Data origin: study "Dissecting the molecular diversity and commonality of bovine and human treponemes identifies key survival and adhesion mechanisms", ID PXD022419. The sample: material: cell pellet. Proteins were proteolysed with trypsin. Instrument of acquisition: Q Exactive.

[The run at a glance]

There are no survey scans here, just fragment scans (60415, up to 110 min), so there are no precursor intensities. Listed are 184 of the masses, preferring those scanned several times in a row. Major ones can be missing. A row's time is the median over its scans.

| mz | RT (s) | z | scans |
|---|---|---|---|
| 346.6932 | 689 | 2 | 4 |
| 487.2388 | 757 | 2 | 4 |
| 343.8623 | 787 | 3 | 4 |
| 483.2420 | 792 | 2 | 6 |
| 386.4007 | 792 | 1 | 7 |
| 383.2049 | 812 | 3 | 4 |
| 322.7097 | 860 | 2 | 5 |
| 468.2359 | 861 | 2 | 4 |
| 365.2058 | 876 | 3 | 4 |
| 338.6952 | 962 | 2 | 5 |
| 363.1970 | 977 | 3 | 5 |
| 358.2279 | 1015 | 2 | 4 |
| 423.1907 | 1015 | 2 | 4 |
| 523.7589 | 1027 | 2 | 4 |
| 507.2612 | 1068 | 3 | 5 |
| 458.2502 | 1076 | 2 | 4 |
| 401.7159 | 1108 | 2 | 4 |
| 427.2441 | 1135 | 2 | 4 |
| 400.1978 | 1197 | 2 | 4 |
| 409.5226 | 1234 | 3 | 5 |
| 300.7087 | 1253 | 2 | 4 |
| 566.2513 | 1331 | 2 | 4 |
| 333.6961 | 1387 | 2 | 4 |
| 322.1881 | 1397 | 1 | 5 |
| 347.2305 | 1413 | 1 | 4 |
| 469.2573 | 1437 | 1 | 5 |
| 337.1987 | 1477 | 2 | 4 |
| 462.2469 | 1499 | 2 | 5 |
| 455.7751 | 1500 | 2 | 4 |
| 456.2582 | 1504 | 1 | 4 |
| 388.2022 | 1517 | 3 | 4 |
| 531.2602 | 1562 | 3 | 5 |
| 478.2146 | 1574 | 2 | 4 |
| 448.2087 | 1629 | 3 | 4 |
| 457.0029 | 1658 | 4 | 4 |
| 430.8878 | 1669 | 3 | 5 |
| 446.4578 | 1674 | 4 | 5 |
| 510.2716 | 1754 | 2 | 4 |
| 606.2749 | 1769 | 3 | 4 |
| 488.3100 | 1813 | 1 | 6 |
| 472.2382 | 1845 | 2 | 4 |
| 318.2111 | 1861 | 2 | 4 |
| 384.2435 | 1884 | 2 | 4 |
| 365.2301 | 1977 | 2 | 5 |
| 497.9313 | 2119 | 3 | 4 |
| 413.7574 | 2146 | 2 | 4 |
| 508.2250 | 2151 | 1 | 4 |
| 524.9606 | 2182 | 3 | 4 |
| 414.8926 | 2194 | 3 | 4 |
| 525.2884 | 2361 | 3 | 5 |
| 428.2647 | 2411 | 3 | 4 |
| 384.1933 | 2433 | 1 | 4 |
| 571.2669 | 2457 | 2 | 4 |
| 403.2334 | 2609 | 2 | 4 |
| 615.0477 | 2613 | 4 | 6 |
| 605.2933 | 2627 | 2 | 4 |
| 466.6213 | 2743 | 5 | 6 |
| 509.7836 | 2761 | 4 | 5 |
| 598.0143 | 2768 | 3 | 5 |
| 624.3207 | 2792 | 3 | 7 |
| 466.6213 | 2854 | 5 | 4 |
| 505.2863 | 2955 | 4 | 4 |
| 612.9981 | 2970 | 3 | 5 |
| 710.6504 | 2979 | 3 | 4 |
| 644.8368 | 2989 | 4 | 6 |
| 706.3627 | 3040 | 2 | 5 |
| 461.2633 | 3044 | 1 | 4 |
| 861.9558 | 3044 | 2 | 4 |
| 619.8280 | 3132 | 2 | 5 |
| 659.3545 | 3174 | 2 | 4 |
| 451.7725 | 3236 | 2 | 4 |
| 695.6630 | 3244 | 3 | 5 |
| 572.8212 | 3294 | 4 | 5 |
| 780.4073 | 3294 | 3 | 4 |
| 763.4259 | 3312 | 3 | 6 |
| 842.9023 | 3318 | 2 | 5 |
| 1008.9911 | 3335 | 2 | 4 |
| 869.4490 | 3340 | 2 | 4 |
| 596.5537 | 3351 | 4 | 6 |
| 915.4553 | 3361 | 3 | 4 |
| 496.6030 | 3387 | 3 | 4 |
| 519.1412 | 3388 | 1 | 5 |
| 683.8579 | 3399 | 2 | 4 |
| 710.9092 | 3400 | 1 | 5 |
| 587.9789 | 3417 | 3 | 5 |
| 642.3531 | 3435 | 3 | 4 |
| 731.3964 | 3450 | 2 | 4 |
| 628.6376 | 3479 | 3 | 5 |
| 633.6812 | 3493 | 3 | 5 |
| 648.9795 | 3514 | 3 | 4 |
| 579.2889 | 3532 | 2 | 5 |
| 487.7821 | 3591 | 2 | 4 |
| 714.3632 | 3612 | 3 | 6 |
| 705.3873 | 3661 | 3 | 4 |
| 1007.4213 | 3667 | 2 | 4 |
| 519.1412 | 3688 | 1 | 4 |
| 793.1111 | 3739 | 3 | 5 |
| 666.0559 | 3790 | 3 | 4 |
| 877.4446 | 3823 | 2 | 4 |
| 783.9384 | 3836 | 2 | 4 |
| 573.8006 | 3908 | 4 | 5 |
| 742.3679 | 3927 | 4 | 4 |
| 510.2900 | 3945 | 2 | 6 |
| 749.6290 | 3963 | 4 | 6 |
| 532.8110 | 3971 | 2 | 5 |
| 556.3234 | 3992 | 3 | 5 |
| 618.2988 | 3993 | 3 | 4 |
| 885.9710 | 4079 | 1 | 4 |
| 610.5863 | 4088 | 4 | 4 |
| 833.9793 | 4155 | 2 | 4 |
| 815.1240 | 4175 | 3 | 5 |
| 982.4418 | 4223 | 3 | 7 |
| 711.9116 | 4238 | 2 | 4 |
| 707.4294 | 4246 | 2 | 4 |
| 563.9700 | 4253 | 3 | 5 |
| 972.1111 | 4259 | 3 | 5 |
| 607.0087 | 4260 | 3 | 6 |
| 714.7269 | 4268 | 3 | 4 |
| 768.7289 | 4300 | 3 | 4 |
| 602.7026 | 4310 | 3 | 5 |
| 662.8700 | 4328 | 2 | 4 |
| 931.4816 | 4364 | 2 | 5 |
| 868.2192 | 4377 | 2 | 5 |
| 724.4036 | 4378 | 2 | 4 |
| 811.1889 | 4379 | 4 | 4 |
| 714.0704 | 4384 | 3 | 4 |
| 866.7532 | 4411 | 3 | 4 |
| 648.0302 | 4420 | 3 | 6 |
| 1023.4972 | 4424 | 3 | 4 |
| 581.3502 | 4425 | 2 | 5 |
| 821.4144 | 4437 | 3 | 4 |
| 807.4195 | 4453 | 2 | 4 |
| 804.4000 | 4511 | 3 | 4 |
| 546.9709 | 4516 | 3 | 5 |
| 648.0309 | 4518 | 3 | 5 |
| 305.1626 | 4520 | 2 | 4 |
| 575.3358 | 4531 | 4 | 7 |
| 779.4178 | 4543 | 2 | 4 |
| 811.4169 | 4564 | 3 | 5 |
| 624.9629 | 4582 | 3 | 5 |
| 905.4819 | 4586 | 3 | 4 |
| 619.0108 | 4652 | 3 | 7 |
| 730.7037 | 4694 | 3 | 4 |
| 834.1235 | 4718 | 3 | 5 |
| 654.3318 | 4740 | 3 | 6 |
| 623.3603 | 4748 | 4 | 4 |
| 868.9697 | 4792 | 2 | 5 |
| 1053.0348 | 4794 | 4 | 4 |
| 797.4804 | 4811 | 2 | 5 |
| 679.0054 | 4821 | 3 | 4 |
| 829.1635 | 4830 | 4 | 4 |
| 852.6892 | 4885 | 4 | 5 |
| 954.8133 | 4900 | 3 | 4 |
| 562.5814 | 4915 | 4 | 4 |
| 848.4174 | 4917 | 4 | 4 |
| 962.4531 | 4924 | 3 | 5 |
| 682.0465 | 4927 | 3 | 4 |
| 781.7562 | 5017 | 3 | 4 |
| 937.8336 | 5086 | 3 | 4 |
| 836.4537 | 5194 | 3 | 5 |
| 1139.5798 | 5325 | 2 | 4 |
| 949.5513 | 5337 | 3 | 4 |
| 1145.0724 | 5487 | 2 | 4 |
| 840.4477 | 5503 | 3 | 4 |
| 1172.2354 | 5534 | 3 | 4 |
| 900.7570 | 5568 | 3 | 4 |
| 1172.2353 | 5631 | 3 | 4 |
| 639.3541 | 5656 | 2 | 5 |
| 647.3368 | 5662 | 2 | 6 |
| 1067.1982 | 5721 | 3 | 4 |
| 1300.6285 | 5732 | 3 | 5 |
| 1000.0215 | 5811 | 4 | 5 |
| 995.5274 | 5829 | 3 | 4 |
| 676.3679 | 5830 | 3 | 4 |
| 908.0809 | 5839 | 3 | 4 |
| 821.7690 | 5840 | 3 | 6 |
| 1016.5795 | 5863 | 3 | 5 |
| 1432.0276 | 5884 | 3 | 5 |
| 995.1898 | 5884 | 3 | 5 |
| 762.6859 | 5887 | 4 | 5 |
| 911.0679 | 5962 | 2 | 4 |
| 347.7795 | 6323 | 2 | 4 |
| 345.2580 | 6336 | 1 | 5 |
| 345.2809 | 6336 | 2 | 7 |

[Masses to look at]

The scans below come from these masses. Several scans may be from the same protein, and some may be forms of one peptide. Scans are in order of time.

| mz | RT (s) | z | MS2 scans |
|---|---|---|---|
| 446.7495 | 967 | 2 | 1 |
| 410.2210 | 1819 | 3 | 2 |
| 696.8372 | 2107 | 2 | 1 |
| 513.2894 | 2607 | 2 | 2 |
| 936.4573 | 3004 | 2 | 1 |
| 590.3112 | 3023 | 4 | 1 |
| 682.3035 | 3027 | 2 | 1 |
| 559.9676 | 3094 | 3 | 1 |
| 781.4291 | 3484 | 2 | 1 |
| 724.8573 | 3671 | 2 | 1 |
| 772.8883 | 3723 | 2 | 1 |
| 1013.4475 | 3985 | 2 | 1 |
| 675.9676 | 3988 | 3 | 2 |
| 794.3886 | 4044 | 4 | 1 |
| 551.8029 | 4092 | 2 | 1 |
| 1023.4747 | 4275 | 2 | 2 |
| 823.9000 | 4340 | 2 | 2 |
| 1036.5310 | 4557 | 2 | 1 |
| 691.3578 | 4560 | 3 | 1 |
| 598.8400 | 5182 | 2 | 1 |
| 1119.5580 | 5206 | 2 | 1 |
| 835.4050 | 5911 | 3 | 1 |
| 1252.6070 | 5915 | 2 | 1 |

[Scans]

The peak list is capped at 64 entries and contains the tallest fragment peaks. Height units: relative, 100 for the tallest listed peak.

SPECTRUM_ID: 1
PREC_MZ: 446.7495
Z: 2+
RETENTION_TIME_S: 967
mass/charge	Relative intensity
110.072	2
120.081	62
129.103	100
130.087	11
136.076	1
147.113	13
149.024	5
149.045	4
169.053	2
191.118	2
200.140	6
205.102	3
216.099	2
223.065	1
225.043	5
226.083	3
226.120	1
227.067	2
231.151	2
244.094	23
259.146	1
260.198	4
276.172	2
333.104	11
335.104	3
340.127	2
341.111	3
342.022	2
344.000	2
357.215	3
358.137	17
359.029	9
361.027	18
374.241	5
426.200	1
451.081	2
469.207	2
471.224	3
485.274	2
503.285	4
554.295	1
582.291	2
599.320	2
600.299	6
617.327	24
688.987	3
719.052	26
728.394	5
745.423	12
Matches:
1. FKNENIK	99%
From: TDP-N-acetylfucosamine:lipid II N-acetylfucosaminyltransferase (TPHV1_10082, A0A0B7GPC7, Treponema phagedenis)
Identified fragments:
* 147.11 = y(1)
* 260.20 = y(2)
* 374.24 = y(3)
* 503.29 = y(4)
* 617.33 = y(5)
* 745.42 = y(6)
* 276.17 = b(2)
* 129.10 = y(1)-18
* 130.09 = y(1)-17
* 357.22 = y(3)-17
* 485.27 = y(4)-18
* 599.32 = y(5)-18
* 600.30 = y(5)-17
* 728.39 = y(6)-17
* 259.15 = b(2)-17
* 340.13 = internal-NEN-18
* 358.14 = internal-NEN
* 471.22 = internal-NENI
* 120.08 = imm F

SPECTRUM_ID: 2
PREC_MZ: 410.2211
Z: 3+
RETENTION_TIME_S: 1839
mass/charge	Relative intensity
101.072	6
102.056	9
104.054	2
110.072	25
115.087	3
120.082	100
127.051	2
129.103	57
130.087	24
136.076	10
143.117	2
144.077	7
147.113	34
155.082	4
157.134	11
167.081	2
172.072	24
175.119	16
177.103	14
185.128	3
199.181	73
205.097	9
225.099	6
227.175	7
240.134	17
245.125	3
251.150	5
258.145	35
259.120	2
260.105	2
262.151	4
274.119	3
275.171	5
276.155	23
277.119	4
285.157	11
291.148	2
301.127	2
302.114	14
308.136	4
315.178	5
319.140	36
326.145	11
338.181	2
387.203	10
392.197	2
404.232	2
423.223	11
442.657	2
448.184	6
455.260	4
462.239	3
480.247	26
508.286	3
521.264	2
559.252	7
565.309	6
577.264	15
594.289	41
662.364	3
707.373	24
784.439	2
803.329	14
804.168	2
Matches:
1. TSHLQPGVFSR	99%
From: Phage tail sheath protein (FUT82_04800, A0AAE6M6F9, Treponema phagedenis)
Identified fragments:
* 175.12 = y(1)
* 262.15 = y(2)
* 508.29 = y(4)
* 565.31 = y(5)
* 662.36 = y(6)
* 326.15 = b(3)
* 245.13 = y(2)-17
* 387.20 = y(7)-17(2+)
* 308.14 = b(3)-18
* 338.18 = internal-SHL
* 101.07 = imm Q
* 110.07 = imm H
* 120.08 = imm F

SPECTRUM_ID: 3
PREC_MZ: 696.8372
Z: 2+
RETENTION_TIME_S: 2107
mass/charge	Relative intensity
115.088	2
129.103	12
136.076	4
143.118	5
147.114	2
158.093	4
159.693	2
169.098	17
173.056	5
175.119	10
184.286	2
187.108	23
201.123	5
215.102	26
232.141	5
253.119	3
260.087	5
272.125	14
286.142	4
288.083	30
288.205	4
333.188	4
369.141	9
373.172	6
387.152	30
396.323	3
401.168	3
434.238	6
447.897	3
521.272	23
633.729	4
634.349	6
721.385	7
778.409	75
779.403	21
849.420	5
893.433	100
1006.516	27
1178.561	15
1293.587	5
Matches:
1. VDGDIDGSISTTGR	99%
From: Polymer-forming cytoskeletal protein (FUT82_15770, A0AAE6IWB0, Treponema phagedenis)
Identified fragments:
* 175.12 = y(1)
* 232.14 = y(2)
* 333.19 = y(3)
* 434.24 = y(4)
* 521.27 = y(5)
* 634.35 = y(6)
* 721.39 = y(7)
* 778.41 = y(8)
* 893.43 = y(9)
* 1006.52 = y(10)
* 1178.56 = y(12)
* 1293.59 = y(13)
* 215.10 = b(2)
* 272.13 = b(3)
* 387.15 = b(4)
* 158.09 = y(1)-17
* 369.14 = b(4)-18
* 187.11 = a(2)
* 173.06 = internal-DG
* 201.12 = internal-SI
* 260.09 = internal-DGS
* 286.14 = internal-GDI
* 288.08 = internal-DGD
* 373.17 = internal-IDGS
* 401.17 = internal-DGDI

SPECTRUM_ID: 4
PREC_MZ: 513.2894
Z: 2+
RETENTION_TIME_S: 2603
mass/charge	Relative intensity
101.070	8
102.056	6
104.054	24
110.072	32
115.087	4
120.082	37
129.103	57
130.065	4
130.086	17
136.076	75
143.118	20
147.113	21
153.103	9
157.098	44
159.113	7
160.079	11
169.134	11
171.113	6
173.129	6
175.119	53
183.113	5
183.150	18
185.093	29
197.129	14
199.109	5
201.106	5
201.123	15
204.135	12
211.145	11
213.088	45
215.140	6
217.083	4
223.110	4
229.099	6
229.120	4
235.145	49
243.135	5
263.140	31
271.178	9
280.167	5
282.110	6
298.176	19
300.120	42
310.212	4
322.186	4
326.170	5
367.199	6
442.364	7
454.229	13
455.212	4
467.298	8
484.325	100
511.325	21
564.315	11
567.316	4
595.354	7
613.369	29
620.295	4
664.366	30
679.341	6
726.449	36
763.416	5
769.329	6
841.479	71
Matches:
1. VYVPLSYGK	99%
From: TDP-N-acetylfucosamine:lipid II N-acetylfucosaminyltransferase (TPHV1_10082, A0A0B7GPC7, Treponema phagedenis)
Identified fragments:
* 147.11 = y(1)
* 204.14 = y(2)
* 367.20 = y(3)
* 454.23 = y(4)
* 567.32 = y(5)
* 664.37 = y(6)
* 263.14 = b(2)
* 129.10 = y(1)-18
* 130.09 = y(1)-17
* 235.15 = a(2)
* 280.17 = internal-PLS-18
* 298.18 = internal-PLS
* 310.21 = internal-VPL
* 136.08 = imm Y

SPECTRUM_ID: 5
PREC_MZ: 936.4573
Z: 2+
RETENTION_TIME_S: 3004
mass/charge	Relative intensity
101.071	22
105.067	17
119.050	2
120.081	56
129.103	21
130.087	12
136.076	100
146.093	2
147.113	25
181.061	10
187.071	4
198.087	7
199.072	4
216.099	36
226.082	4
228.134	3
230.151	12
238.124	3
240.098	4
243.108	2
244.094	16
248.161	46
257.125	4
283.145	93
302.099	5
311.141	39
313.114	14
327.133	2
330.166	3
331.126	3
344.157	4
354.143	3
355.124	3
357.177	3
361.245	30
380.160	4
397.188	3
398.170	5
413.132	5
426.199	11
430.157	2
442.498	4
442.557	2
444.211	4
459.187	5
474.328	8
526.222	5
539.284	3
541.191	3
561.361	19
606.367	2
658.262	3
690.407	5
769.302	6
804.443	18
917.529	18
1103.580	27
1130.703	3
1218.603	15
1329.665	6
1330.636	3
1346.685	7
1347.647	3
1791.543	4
Matches:
1. YFSQQDGELNESIITK	99%
From: TDP-N-acetylfucosamine:lipid II N-acetylfucosaminyltransferase (TPHV1_10082, A0A0B7GPC7, Treponema phagedenis)
Identified fragments:
* 147.11 = y(1)
* 248.16 = y(2)
* 361.25 = y(3)
* 474.33 = y(4)
* 561.36 = y(5)
* 690.41 = y(6)
* 804.44 = y(7)
* 917.53 = y(8)
* 1103.58 = y(10)
* 1218.60 = y(11)
* 1346.69 = y(12)
* 311.14 = b(2)
* 398.17 = b(3)
* 526.22 = b(4)
* 769.30 = b(6)
* 129.10 = y(1)-18
* 130.09 = y(1)-17
* 230.15 = y(2)-18
* 1329.67 = y(12)-17
* 380.16 = b(3)-18
* 283.15 = a(2)
* 187.07 = internal-GE
* 198.09 = internal-SQ-18
* 216.10 = internal-SQ
* 228.13 = internal-LN
* 244.09 = internal-QD
* 257.13 = internal-QQ
* 302.10 = internal-DGE
* 313.11 = internal-NES-18
* 330.17 = internal-ESI
* 331.13 = internal-NES
* 344.16 = internal-SQQ
* 357.18 = internal-ELN
* 430.16 = internal-QDGE
* 444.21 = internal-LNES
* 459.19 = internal-SQQD
* 101.07 = imm Q
* 120.08 = imm F
* 136.08 = imm Y

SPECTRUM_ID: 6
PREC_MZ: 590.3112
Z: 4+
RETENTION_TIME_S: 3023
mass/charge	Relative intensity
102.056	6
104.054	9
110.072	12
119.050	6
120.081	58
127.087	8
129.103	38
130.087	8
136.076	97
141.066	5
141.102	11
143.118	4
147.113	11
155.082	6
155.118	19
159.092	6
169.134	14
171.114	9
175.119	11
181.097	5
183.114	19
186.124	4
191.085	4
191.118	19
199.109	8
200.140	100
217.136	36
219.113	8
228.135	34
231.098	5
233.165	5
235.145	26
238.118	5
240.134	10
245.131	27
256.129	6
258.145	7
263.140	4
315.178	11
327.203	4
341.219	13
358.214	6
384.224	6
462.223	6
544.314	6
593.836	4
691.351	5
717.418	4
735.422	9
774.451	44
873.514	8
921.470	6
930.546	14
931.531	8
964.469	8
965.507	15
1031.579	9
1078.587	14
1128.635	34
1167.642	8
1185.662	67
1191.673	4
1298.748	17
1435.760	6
Matches:
1. YVNASMEKPFILTESRPTFK	90%
From: Stage II sporulation protein E (TPHV1_210057, A0A0B7GT54, Treponema phagedenis)
Identified fragments:
* 147.11 = y(1)
* 735.42 = y(6)
* 965.51 = y(8)
* 1078.59 = y(9)
* 1191.67 = y(10)
* 263.14 = b(2)
* 462.22 = b(8)(2+)
* 129.10 = y(1)-18
* 130.09 = y(1)-17
* 245.13 = b(2)-18
* 235.15 = a(2)
* 358.21 = internal-PFI
* 102.06 = imm E
* 104.05 = imm M
* 120.08 = imm F
* 136.08 = imm Y
Further peaks fit a co-eluting peptide: NILMIGPTGVGKTEIAR (3+), giving y(1) 175.12, b(2) 228.14, b(3) 341.22, y(7) 774.45, y(8) 873.51, y(11) 1128.64, y(12) 1185.66, y(13) 1298.75

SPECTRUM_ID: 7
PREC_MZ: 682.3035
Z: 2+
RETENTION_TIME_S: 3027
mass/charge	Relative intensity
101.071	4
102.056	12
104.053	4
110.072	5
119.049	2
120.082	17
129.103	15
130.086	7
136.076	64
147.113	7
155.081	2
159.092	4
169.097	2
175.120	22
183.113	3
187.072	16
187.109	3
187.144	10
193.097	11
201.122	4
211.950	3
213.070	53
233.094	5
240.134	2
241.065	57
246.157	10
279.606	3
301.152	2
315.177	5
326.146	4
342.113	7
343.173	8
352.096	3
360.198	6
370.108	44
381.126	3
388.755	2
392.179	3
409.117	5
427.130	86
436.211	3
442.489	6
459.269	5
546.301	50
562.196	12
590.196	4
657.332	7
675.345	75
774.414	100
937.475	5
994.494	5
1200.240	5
Matches:
1. C[+39.9949]PEGYVESVNAR	75%
From: TDP-N-acetylfucosamine:lipid II N-acetylfucosaminyltransferase (TPHV1_10082, A0A0B7GPC7, Treponema phagedenis), if the peptide is right
Identified fragments:
* 175.12 = y(1)
* 246.16 = y(2)
* 360.20 = y(3)
* 459.27 = y(4)
* 546.30 = y(5)
* 675.35 = y(6)
* 774.41 = y(7)
* 937.48 = y(8)
* 994.49 = y(9)
* 241.07 = b(2)
* 370.11 = b(3)
* 427.13 = b(4)
* 590.20 = b(5)
* 343.17 = y(3)-17
* 657.33 = y(6)-18
* 352.10 = b(3)-18
* 409.12 = b(4)-18
* 213.07 = a(2)
* 342.11 = a(3)
* 562.20 = a(5)
* 169.10 = internal-SV-18
* 187.07 = internal-EG
* 187.11 = internal-SV
* 301.15 = internal-SVN
* 102.06 = imm E
* 136.08 = imm Y

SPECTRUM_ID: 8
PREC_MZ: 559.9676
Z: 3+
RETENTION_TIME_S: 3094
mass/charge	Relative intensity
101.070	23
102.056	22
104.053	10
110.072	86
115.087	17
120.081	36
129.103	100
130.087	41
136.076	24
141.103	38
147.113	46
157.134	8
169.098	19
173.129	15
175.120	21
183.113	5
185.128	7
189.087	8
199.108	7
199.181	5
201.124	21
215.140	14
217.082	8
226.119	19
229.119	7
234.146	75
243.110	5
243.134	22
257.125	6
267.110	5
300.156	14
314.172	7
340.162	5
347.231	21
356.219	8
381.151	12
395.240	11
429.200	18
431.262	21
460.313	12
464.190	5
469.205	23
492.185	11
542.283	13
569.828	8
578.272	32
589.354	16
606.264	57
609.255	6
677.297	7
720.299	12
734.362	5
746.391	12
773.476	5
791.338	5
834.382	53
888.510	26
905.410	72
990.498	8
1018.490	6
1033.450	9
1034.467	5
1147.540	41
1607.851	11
Matches:
1. APQNEHIDALELLSK	99%
From: TDP-N-acetylfucosamine:lipid II N-acetylfucosaminyltransferase (TPHV1_10082, A0A0B7GPC7, Treponema phagedenis)
Identified fragments:
* 147.11 = y(1)
* 234.15 = y(2)
* 347.23 = y(3)
* 460.31 = y(4)
* 589.35 = y(5)
* 773.48 = y(7)
* 888.51 = y(8)
* 569.83 = y(10)(2+)
* 169.10 = b(2)
* 677.30 = b(6)
* 905.41 = b(8)
* 129.10 = y(1)-18
* 130.09 = y(1)-17
* 746.39 = y(13)-18(2+)
* 141.10 = a(2)
* 300.16 = internal-IDA
* 314.17 = internal-ALE
* 340.16 = internal-PQN
* 356.22 = internal-LEL
* 381.15 = internal-NEH
* 429.20 = internal-DALE
* 469.21 = internal-PQNE
* 606.26 = internal-PQNEH
* 101.07 = imm Q
* 102.06 = imm E
* 110.07 = imm H

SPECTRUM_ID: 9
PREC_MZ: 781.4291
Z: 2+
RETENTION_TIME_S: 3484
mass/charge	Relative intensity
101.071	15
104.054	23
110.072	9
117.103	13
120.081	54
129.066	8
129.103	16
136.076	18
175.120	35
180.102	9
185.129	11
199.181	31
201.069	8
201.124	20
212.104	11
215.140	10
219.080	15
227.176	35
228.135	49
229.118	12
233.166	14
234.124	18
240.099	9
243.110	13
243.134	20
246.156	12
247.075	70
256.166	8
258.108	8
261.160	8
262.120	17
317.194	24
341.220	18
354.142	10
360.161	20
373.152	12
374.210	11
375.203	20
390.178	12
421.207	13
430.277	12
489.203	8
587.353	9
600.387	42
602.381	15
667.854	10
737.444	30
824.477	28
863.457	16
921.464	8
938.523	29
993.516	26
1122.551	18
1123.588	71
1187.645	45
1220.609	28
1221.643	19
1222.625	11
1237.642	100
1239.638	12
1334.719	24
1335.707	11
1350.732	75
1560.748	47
Matches:
1. VQLVEFEDKIWR	99%
From: Plasmid pRiA4b Orf3-like domain-containing protein (TPHV1_210039, A0A0B7GYQ6, Treponema phagedenis)
Identified fragments:
* 175.12 = y(1)
* 602.38 = y(4)
* 993.52 = y(7)
* 1122.55 = y(8)
* 1221.64 = y(9)
* 1334.72 = y(10)
* 667.85 = y(10)(2+)
* 228.14 = b(2)
* 341.22 = b(3)
* 101.07 = imm Q
* 120.08 = imm F
Further peaks fit a co-eluting peptide: MDLEQNFIINGQNSHGLIAAR (3+), giving y(2) 246.16, b(2) 247.08, y(3) 317.19, b(3) 360.16, y(4) 430.28, b(4) 489.20, y(6) 600.39, y(7) 737.44, y(8) 824.48, y(9) 938.52, y(12) 1237.64, y(13) 1350.73

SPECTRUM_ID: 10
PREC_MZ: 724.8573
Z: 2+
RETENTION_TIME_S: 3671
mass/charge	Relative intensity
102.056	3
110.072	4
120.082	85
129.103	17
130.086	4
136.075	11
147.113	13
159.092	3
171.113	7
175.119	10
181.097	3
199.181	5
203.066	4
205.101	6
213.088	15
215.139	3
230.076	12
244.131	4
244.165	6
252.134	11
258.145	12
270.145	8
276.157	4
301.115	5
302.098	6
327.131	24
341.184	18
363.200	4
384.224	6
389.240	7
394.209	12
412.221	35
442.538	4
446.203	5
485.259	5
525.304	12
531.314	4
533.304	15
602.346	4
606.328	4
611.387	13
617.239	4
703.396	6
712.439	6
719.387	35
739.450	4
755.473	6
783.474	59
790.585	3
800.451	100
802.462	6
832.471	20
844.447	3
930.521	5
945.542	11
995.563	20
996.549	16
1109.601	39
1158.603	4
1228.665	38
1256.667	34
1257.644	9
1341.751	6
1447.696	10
Matches:
1. SDDGELIWGISTR	90%
From: Phage tail sheath protein (FUT82_04800, A0AAE6M6F9, Treponema phagedenis)
Identified fragments:
* 175.12 = y(1)
* 363.20 = y(3)
* 533.30 = y(5)
* 719.39 = y(6)
* 832.47 = y(7)
* 945.54 = y(8)
* 203.07 = b(2)
* 617.24 = b(6)
* 102.06 = imm E
* 159.09 = imm W
Further peaks fit a co-eluting peptide: LIRLDTAPDNFIPTAAAIEK (3+), giving y(1) 147.11, y(2) 276.16, y(3) 389.24, y(5) 531.31, b(5) 611.39, y(7) 703.40, b(6) 712.44, b(7) 783.47, y(8) 800.45, b(10) 1109.60, b(11) 1256.67

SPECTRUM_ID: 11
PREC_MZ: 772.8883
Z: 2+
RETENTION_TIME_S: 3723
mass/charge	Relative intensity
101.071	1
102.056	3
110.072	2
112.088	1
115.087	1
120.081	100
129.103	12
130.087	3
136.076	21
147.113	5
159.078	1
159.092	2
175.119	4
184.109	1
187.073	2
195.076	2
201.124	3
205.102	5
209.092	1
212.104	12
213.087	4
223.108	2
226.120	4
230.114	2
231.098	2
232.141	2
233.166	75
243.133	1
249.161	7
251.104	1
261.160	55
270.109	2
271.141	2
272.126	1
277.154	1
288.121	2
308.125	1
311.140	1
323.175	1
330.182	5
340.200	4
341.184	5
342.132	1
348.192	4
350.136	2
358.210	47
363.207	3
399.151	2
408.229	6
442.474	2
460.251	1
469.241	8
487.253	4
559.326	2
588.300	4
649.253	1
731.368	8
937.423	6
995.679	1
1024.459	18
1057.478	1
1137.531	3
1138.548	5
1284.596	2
Matches:
1. FLFLSYGETEPNK	99%
From: TDP-N-acetylfucosamine:lipid II N-acetylfucosaminyltransferase (TPHV1_10082, A0A0B7GPC7, Treponema phagedenis)
Identified fragments:
* 147.11 = y(1)
* 358.21 = y(3)
* 487.25 = y(4)
* 588.30 = y(5)
* 937.42 = y(8)
* 1024.46 = y(9)
* 1137.53 = y(10)
* 261.16 = b(2)
* 408.23 = b(3)
* 129.10 = y(1)-18
* 130.09 = y(1)-17
* 340.20 = y(3)-18
* 341.18 = y(3)-17
* 469.24 = y(4)-18
* 233.17 = a(2)
* 159.08 = internal-GE-28
* 184.11 = internal-PN-28
* 187.07 = internal-GE
* 201.12 = internal-LS
* 212.10 = internal-PN
* 213.09 = internal-ET-18
* 223.11 = internal-SY-28
* 231.10 = internal-ET
* 251.10 = internal-SY
* 270.11 = internal-GET-18
* 288.12 = internal-GET
* 308.13 = internal-SYG
* 330.18 = internal-FLS-18
* 348.19 = internal-FLS
* 350.14 = internal-YGE
* 102.06 = imm E
* 120.08 = imm F
* 136.08 = imm Y

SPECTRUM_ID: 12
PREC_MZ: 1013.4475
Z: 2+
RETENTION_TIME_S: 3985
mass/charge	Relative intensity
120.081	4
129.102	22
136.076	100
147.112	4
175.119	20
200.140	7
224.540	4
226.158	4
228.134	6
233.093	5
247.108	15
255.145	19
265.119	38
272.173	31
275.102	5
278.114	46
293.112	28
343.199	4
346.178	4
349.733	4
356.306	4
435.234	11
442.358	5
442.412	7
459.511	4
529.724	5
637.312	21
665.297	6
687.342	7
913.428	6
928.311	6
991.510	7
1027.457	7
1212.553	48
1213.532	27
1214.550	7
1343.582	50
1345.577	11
Matches:
1. EYYNIMGQNFEAMYPR	99%
From: TDP-N-acetylfucosamine:lipid II N-acetylfucosaminyltransferase (TPHV1_10082, A0A0B7GPC7, Treponema phagedenis)
Identified fragments:
* 175.12 = y(1)
* 272.17 = y(2)
* 435.23 = y(3)
* 637.31 = y(5)
* 913.43 = y(7)
* 1027.46 = y(8)
* 1212.55 = y(10)
* 1343.58 = y(11)
* 293.11 = b(2)
* 255.15 = y(2)-17
* 275.10 = b(2)-18
* 665.30 = b(5)-18
* 265.12 = a(2)
* 200.14 = internal-NI-28
* 228.13 = internal-NI
* 278.11 = internal-YN
* 120.08 = imm F
* 136.08 = imm Y

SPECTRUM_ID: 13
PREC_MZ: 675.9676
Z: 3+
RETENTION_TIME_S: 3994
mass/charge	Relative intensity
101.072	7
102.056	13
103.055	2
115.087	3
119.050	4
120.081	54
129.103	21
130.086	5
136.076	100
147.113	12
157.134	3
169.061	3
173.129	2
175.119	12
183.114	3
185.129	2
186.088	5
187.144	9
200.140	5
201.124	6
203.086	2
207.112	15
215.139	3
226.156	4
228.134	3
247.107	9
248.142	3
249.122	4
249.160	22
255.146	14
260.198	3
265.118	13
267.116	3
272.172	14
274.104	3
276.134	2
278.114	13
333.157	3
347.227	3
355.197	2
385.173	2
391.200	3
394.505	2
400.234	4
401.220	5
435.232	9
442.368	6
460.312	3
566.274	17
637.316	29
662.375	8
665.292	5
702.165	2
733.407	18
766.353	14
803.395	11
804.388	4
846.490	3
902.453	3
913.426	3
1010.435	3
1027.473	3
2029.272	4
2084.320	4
The same neutral mass as scan 12, at another charge and at about the same time. The peaks in common include that scan's y(1), y(2), y(3), y(5), y(7) and y(8).
Matches:
1. EYYNIMGQNFEAMYPR	99%
From: TDP-N-acetylfucosamine:lipid II N-acetylfucosaminyltransferase (TPHV1_10082, A0A0B7GPC7, Treponema phagedenis)
Identified fragments:
* 175.12 = y(1)
* 272.17 = y(2)
* 435.23 = y(3)
* 566.27 = y(4)
* 637.32 = y(5)
* 766.35 = y(6)
* 913.43 = y(7)
* 1027.47 = y(8)
* 255.15 = y(2)-17
* 1010.44 = y(8)-17
* 665.29 = b(5)-18
* 102.06 = a(1)
* 265.12 = a(2)
* 186.09 = internal-GQ
* 200.14 = internal-NI-28
* 203.09 = internal-AM
* 228.13 = internal-NI
* 278.11 = internal-YN
* 391.20 = internal-YNI
* 101.07 = imm Q
* 120.08 = imm F
* 136.08 = imm Y
Further peaks fit a co-eluting peptide: YLPKEFTAEVLASDLSLK (3+), giving y(1) 147.11, y(2) 260.20, y(3) 347.23, y(4) 460.31, y(6) 662.38, y(7) 733.41, y(8) 846.49

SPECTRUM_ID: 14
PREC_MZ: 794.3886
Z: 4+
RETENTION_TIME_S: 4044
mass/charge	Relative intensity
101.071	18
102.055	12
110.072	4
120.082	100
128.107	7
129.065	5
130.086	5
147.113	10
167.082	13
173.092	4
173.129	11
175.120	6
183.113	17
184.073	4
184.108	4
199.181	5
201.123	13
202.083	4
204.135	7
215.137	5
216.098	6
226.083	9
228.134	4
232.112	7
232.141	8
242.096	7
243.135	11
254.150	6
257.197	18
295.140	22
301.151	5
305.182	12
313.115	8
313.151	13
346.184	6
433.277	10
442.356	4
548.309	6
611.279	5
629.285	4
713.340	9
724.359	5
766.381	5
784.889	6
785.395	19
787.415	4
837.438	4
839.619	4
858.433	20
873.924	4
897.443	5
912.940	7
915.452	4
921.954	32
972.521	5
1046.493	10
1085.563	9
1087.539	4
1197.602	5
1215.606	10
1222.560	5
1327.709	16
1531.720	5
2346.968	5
Matches:
1. VTAGAGN[+0.9840]GIIENSFPSQLEELMEHTDKTGK	85%
From: Plasmid pRiA4b Orf3-like domain-containing protein (TPHV1_210039, A0A0B7GYQ6, Treponema phagedenis)
Identified fragments:
* 147.11 = y(1)
* 204.14 = y(2)
* 305.18 = y(3)
* 433.28 = y(4)
* 548.31 = y(5)
* 915.45 = y(8)
* 1046.49 = y(9)
* 921.95 = y(16)(2+)
* 201.12 = b(2)
* 629.29 = b(8)
* 130.09 = y(1)-17
* 897.44 = y(8)-18
* 912.94 = y(16)-18(2+)
* 183.11 = b(2)-18
* 254.15 = b(3)-18
* 611.28 = b(8)-18
* 724.36 = b(9)-18
* 837.44 = b(10)-18
* 173.13 = a(2)
* 129.07 = internal-AG
* 173.09 = internal-TA
* 184.07 = internal-NS-18
* 202.08 = internal-NS
* 215.14 = internal-IE-28
* 216.10 = internal-SQ
* 243.14 = internal-IE
* 295.14 = internal-PSQ-18
* 301.15 = internal-TAGA
* 313.15 = internal-PSQ
* 101.07 = imm Q
* 102.06 = imm E
* 110.07 = imm H
* 120.08 = imm F

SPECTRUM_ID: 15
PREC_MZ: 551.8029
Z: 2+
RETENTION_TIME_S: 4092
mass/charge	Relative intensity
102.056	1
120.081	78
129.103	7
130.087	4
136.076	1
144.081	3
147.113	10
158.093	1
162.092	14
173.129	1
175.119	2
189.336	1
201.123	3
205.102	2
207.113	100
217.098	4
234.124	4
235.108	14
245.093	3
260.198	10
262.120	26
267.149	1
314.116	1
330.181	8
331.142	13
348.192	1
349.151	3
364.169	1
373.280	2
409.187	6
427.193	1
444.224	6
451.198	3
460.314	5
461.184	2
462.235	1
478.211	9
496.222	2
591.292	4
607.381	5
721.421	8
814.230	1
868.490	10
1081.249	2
Matches:
1. SFFNFSIIK	99%
From: TDP-N-acetylfucosamine:lipid II N-acetylfucosaminyltransferase (TPHV1_10082, A0A0B7GPC7, Treponema phagedenis)
Identified fragments:
* 147.11 = y(1)
* 260.20 = y(2)
* 373.28 = y(3)
* 460.31 = y(4)
* 607.38 = y(5)
* 721.42 = y(6)
* 868.49 = y(7)
* 235.11 = b(2)
* 496.22 = b(4)
* 129.10 = y(1)-18
* 130.09 = y(1)-17
* 217.10 = b(2)-18
* 364.17 = b(3)-18
* 478.21 = b(4)-18
* 207.11 = a(2)
* 173.13 = internal-SI-28
* 201.12 = internal-SI
* 234.12 = internal-FN-28
* 262.12 = internal-FN
* 330.18 = internal-FSI-18
* 331.14 = internal-NFS-18
* 348.19 = internal-FSI
* 349.15 = internal-NFS
* 409.19 = internal-FFN
* 462.24 = internal-NFSI
* 120.08 = imm F

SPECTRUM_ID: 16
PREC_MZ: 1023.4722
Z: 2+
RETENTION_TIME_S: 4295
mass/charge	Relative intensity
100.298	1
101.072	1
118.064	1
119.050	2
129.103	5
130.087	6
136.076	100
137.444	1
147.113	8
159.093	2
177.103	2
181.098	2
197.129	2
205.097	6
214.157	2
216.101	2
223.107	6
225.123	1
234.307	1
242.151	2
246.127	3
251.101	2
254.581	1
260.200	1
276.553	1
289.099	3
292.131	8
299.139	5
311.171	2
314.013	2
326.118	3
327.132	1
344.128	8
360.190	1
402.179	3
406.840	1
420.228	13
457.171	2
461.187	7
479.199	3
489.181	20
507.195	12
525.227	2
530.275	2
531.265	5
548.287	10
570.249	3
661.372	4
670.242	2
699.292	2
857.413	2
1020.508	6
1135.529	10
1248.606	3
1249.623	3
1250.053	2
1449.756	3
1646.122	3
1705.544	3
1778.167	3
Matches: no reliable match

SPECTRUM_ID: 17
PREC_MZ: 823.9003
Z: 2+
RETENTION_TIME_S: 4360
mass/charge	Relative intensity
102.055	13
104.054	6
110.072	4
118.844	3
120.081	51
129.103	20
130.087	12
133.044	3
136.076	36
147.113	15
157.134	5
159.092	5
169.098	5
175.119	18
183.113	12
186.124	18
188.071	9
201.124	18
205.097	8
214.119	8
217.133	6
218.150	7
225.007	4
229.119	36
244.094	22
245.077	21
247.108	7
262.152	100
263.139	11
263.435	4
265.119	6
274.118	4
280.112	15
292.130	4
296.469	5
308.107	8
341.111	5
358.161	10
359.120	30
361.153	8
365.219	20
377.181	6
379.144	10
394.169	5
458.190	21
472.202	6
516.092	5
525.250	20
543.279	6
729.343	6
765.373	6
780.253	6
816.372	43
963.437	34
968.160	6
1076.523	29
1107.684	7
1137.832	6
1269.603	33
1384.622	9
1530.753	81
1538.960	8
Matches:
1. IDENVLFSGFC[+57.0215]FAK	99%
From: Polymer-forming cytoskeletal protein (FUT82_15770, A0AAE6IWB0, Treponema phagedenis)
Identified fragments:
* 147.11 = y(1)
* 218.15 = y(2)
* 365.22 = y(3)
* 525.25 = y(4)
* 729.34 = y(6)
* 816.37 = y(7)
* 963.44 = y(8)
* 1076.52 = y(9)
* 229.12 = b(2)
* 358.16 = b(3)
* 472.20 = b(4)
* 129.10 = y(1)-18
* 130.09 = y(1)-17
* 201.12 = a(2)
* 274.12 = internal-FSG-18
* 292.13 = internal-FSG
* 341.11 = internal-DEN-18
* 359.12 = internal-DEN
* 379.14 = internal-C[+57.0215]FA
* 458.19 = internal-DENV
* 102.06 = imm E
* 120.08 = imm F
* 133.04 = imm C(cam)

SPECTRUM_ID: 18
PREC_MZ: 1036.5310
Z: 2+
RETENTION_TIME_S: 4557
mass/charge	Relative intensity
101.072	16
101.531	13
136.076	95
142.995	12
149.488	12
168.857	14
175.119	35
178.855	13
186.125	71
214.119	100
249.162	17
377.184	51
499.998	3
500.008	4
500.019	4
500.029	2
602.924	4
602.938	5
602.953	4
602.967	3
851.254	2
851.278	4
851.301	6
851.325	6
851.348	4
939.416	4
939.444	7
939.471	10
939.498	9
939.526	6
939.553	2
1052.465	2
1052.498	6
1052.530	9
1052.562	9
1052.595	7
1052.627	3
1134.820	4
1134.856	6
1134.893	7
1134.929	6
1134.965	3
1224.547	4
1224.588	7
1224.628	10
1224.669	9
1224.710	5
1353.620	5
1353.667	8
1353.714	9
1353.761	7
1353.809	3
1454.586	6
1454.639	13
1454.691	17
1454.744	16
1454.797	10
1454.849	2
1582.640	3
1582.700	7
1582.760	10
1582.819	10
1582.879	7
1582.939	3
Matches:
1. NVYLQTETALFNNFIER	99%
From: Stage II sporulation protein E (TPHV1_210057, A0A0B7GT54, Treponema phagedenis)
Identified fragments:
* 175.12 = y(1)
* 939.47 = y(7)
* 1052.56 = y(8)
* 1224.63 = y(10)
* 1353.67 = y(11)
* 1454.74 = y(12)
* 1582.76 = y(13)
* 214.12 = b(2)
* 377.18 = b(3)
* 186.13 = a(2)
* 101.07 = imm Q
* 136.08 = imm Y

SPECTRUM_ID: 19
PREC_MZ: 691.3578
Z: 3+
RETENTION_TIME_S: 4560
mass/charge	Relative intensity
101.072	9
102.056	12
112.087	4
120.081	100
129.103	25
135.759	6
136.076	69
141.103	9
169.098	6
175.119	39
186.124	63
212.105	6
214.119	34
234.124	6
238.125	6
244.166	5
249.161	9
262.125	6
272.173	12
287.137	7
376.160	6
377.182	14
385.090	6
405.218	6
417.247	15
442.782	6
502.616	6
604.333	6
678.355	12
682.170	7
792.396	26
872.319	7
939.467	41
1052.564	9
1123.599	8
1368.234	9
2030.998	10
The same neutral mass as scan 18, in a different charge state and at about the same time. The peaks in common include scan 18's b(2), b(3), y(1), y(7) and y(8).
Matches:
1. NVYLQTETALFNNFIER	99%
From: Stage II sporulation protein E (TPHV1_210057, A0A0B7GT54, Treponema phagedenis)
Identified fragments:
* 175.12 = y(1)
* 417.25 = y(3)
* 678.36 = y(5)
* 792.40 = y(6)
* 939.47 = y(7)
* 1052.56 = y(8)
* 1123.60 = y(9)
* 214.12 = b(2)
* 377.18 = b(3)
* 287.14 = y(2)-17
* 186.12 = a(2)
* 376.16 = internal-FNN
* 101.07 = imm Q
* 102.06 = imm E
* 112.09 = imm R-17
* 120.08 = imm F
* 136.08 = imm Y

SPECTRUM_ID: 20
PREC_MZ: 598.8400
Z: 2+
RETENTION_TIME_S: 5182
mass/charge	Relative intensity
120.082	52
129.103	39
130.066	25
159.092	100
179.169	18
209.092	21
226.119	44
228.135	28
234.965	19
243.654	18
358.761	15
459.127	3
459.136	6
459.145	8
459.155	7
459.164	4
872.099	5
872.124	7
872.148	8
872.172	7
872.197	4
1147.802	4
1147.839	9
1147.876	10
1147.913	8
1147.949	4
Matches: not identified

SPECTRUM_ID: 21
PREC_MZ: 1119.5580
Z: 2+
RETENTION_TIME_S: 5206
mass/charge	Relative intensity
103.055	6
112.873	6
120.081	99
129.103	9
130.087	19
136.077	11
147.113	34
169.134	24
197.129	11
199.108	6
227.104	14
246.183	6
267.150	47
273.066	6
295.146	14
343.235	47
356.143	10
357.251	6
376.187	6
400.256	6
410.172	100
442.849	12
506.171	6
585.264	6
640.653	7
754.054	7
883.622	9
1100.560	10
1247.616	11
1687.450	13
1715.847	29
Matches: no confident match

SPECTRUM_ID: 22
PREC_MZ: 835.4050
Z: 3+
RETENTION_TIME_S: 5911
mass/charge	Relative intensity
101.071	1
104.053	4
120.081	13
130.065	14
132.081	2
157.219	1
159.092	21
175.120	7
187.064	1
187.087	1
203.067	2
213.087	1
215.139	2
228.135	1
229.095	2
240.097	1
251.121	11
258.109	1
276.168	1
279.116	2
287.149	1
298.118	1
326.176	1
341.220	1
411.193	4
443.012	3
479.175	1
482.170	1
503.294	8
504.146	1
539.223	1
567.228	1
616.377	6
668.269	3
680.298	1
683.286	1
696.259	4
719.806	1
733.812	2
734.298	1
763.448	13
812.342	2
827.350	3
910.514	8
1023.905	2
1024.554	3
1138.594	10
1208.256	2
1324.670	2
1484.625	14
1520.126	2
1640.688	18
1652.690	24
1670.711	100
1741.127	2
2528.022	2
Matches:
1. MFSDETLVEQWNNFFINLTR	99%
From: TDP-N-acetylfucosamine:lipid II N-acetylfucosaminyltransferase (TPHV1_10082, A0A0B7GPC7, Treponema phagedenis)
Identified fragments:
* 175.12 = y(1)
* 276.17 = y(2)
* 503.29 = y(4)
* 616.38 = y(5)
* 763.45 = y(6)
* 910.51 = y(7)
* 1024.55 = y(8)
* 1138.59 = y(9)
* 1324.67 = y(10)
* 279.12 = b(2)
* 251.12 = a(2)
* 341.22 = internal-INL
* 479.18 = internal-FSDE
* 101.07 = imm Q
* 104.05 = imm M
* 120.08 = imm F
* 159.09 = imm W

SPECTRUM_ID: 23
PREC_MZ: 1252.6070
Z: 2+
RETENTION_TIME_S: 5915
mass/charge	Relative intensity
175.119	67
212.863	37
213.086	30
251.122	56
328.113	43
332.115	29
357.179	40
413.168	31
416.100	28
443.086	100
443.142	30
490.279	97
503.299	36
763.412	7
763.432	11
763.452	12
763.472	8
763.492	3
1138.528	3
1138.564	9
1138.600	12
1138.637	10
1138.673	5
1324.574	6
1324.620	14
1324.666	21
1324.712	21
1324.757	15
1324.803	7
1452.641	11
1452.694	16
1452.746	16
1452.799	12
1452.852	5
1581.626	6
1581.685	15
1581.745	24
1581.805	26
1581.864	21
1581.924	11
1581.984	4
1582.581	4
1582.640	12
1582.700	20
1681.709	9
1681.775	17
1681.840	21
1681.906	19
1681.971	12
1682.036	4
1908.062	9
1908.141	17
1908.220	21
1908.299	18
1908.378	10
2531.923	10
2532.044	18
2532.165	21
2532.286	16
The same neutral mass as scan 22, in a different charge state and at about the same time. The peaks in common include scan 22's y(1), y(4), y(6), y(9) and y(10).
Matches:
1. MFSDETLVEQWNNFFINLTR	90%
From: TDP-N-acetylfucosamine:lipid II N-acetylfucosaminyltransferase (TPHV1_10082, A0A0B7GPC7, Treponema phagedenis)
Identified fragments:
* 175.12 = y(1)
* 503.30 = y(4)
* 763.45 = y(6)
* 1138.60 = y(9)
* 1324.67 = y(10)
* 1452.75 = y(11)
* 1581.81 = y(12)
* 251.12 = a(2)
* 357.18 = internal-VEQ

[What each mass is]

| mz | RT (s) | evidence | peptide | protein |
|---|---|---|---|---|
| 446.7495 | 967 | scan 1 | FKNENIK | TDP-N-acetylfucosamine:lipid II N-acetylfucosaminyltransferase (A0A0B7GPC7) |
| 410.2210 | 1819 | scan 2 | TSHLQPGVFSR | Phage tail sheath protein (A0AAE6M6F9) |
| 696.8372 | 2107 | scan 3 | VDGDIDGSISTTGR | Polymer-forming cytoskeletal protein (A0AAE6IWB0) |
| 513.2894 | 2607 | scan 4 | VYVPLSYGK | TDP-N-acetylfucosamine:lipid II N-acetylfucosaminyltransferase (A0A0B7GPC7) |
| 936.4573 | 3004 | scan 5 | YFSQQDGELNESIITK | TDP-N-acetylfucosamine:lipid II N-acetylfucosaminyltransferase (A0A0B7GPC7) |
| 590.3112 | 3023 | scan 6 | YVNASMEKPFILTESRPTFK | Stage II sporulation protein E (A0A0B7GT54) |
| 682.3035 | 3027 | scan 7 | C[+39.9949]PEGYVESVNAR (uncertain) | TDP-N-acetylfucosamine:lipid II N-acetylfucosaminyltransferase (A0A0B7GPC7), if the peptide is right |
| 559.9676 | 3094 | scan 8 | APQNEHIDALELLSK | TDP-N-acetylfucosamine:lipid II N-acetylfucosaminyltransferase (A0A0B7GPC7) |
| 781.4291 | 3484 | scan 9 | VQLVEFEDKIWR | Plasmid pRiA4b Orf3-like domain-containing protein (A0A0B7GYQ6) |
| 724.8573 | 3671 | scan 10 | SDDGELIWGISTR | Phage tail sheath protein (A0AAE6M6F9) |
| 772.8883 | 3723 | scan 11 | FLFLSYGETEPNK | TDP-N-acetylfucosamine:lipid II N-acetylfucosaminyltransferase (A0A0B7GPC7) |
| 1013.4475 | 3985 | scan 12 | EYYNIMGQNFEAMYPR | TDP-N-acetylfucosamine:lipid II N-acetylfucosaminyltransferase (A0A0B7GPC7) |
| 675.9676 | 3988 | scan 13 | EYYNIMGQNFEAMYPR | TDP-N-acetylfucosamine:lipid II N-acetylfucosaminyltransferase (A0A0B7GPC7) |
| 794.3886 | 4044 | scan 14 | VTAGAGN[+0.9840]GIIENSFPSQLEELMEHTDKTGK | Plasmid pRiA4b Orf3-like domain-containing protein (A0A0B7GYQ6) |
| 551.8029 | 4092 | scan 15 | SFFNFSIIK | TDP-N-acetylfucosamine:lipid II N-acetylfucosaminyltransferase (A0A0B7GPC7) |
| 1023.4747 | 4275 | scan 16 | unknown | - |
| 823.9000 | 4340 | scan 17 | IDENVLFSGFC[+57.0215]FAK | Polymer-forming cytoskeletal protein (A0AAE6IWB0) |
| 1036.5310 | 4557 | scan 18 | NVYLQTETALFNNFIER | Stage II sporulation protein E (A0A0B7GT54) |
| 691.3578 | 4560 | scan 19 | NVYLQTETALFNNFIER | Stage II sporulation protein E (A0A0B7GT54) |
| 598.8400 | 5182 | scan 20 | unknown | - |
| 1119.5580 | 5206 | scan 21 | unknown | - |
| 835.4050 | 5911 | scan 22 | MFSDETLVEQWNNFFINLTR | TDP-N-acetylfucosamine:lipid II N-acetylfucosaminyltransferase (A0A0B7GPC7) |
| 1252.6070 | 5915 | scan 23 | MFSDETLVEQWNNFFINLTR | TDP-N-acetylfucosamine:lipid II N-acetylfucosaminyltransferase (A0A0B7GPC7) |

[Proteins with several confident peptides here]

- Scans 1, 4, 5, 8, 11, 12, 13, 15, 22 and 23: 8 peptides of TDP-N-acetylfucosamine:lipid II N-acetylfucosaminyltransferase (TPHV1_10082, A0A0B7GPC7, Treponema phagedenis). These scans cover residues 32-44, 147-171, 185-215 and 316-351 of its 353 residues. Scan 7 may belong here too.
- Scans 2 and 10: 2 peptides of Phage tail sheath protein (FUT82_04800, A0AAE6M6F9, Treponema phagedenis). These scans cover residues 15-25 and 526-538 of its 577 residues.
- Scans 3 and 17: 2 peptides of Polymer-forming cytoskeletal protein (FUT82_15770, A0AAE6IWB0, Treponema phagedenis). These scans cover residues 31-44 and 97-110 of its 145 residues.
- Scans 6, 18 and 19: 2 peptides of Stage II sporulation protein E (TPHV1_210057, A0A0B7GT54, Treponema phagedenis). These scans cover residues 91-107 and 369-388 of its 489 residues.
- Scans 9 and 14: 2 peptides of Plasmid pRiA4b Orf3-like domain-containing protein (TPHV1_210039, A0A0B7GYQ6, Treponema phagedenis). These scans cover residues 9-20 and 125-154 of its 216 residues.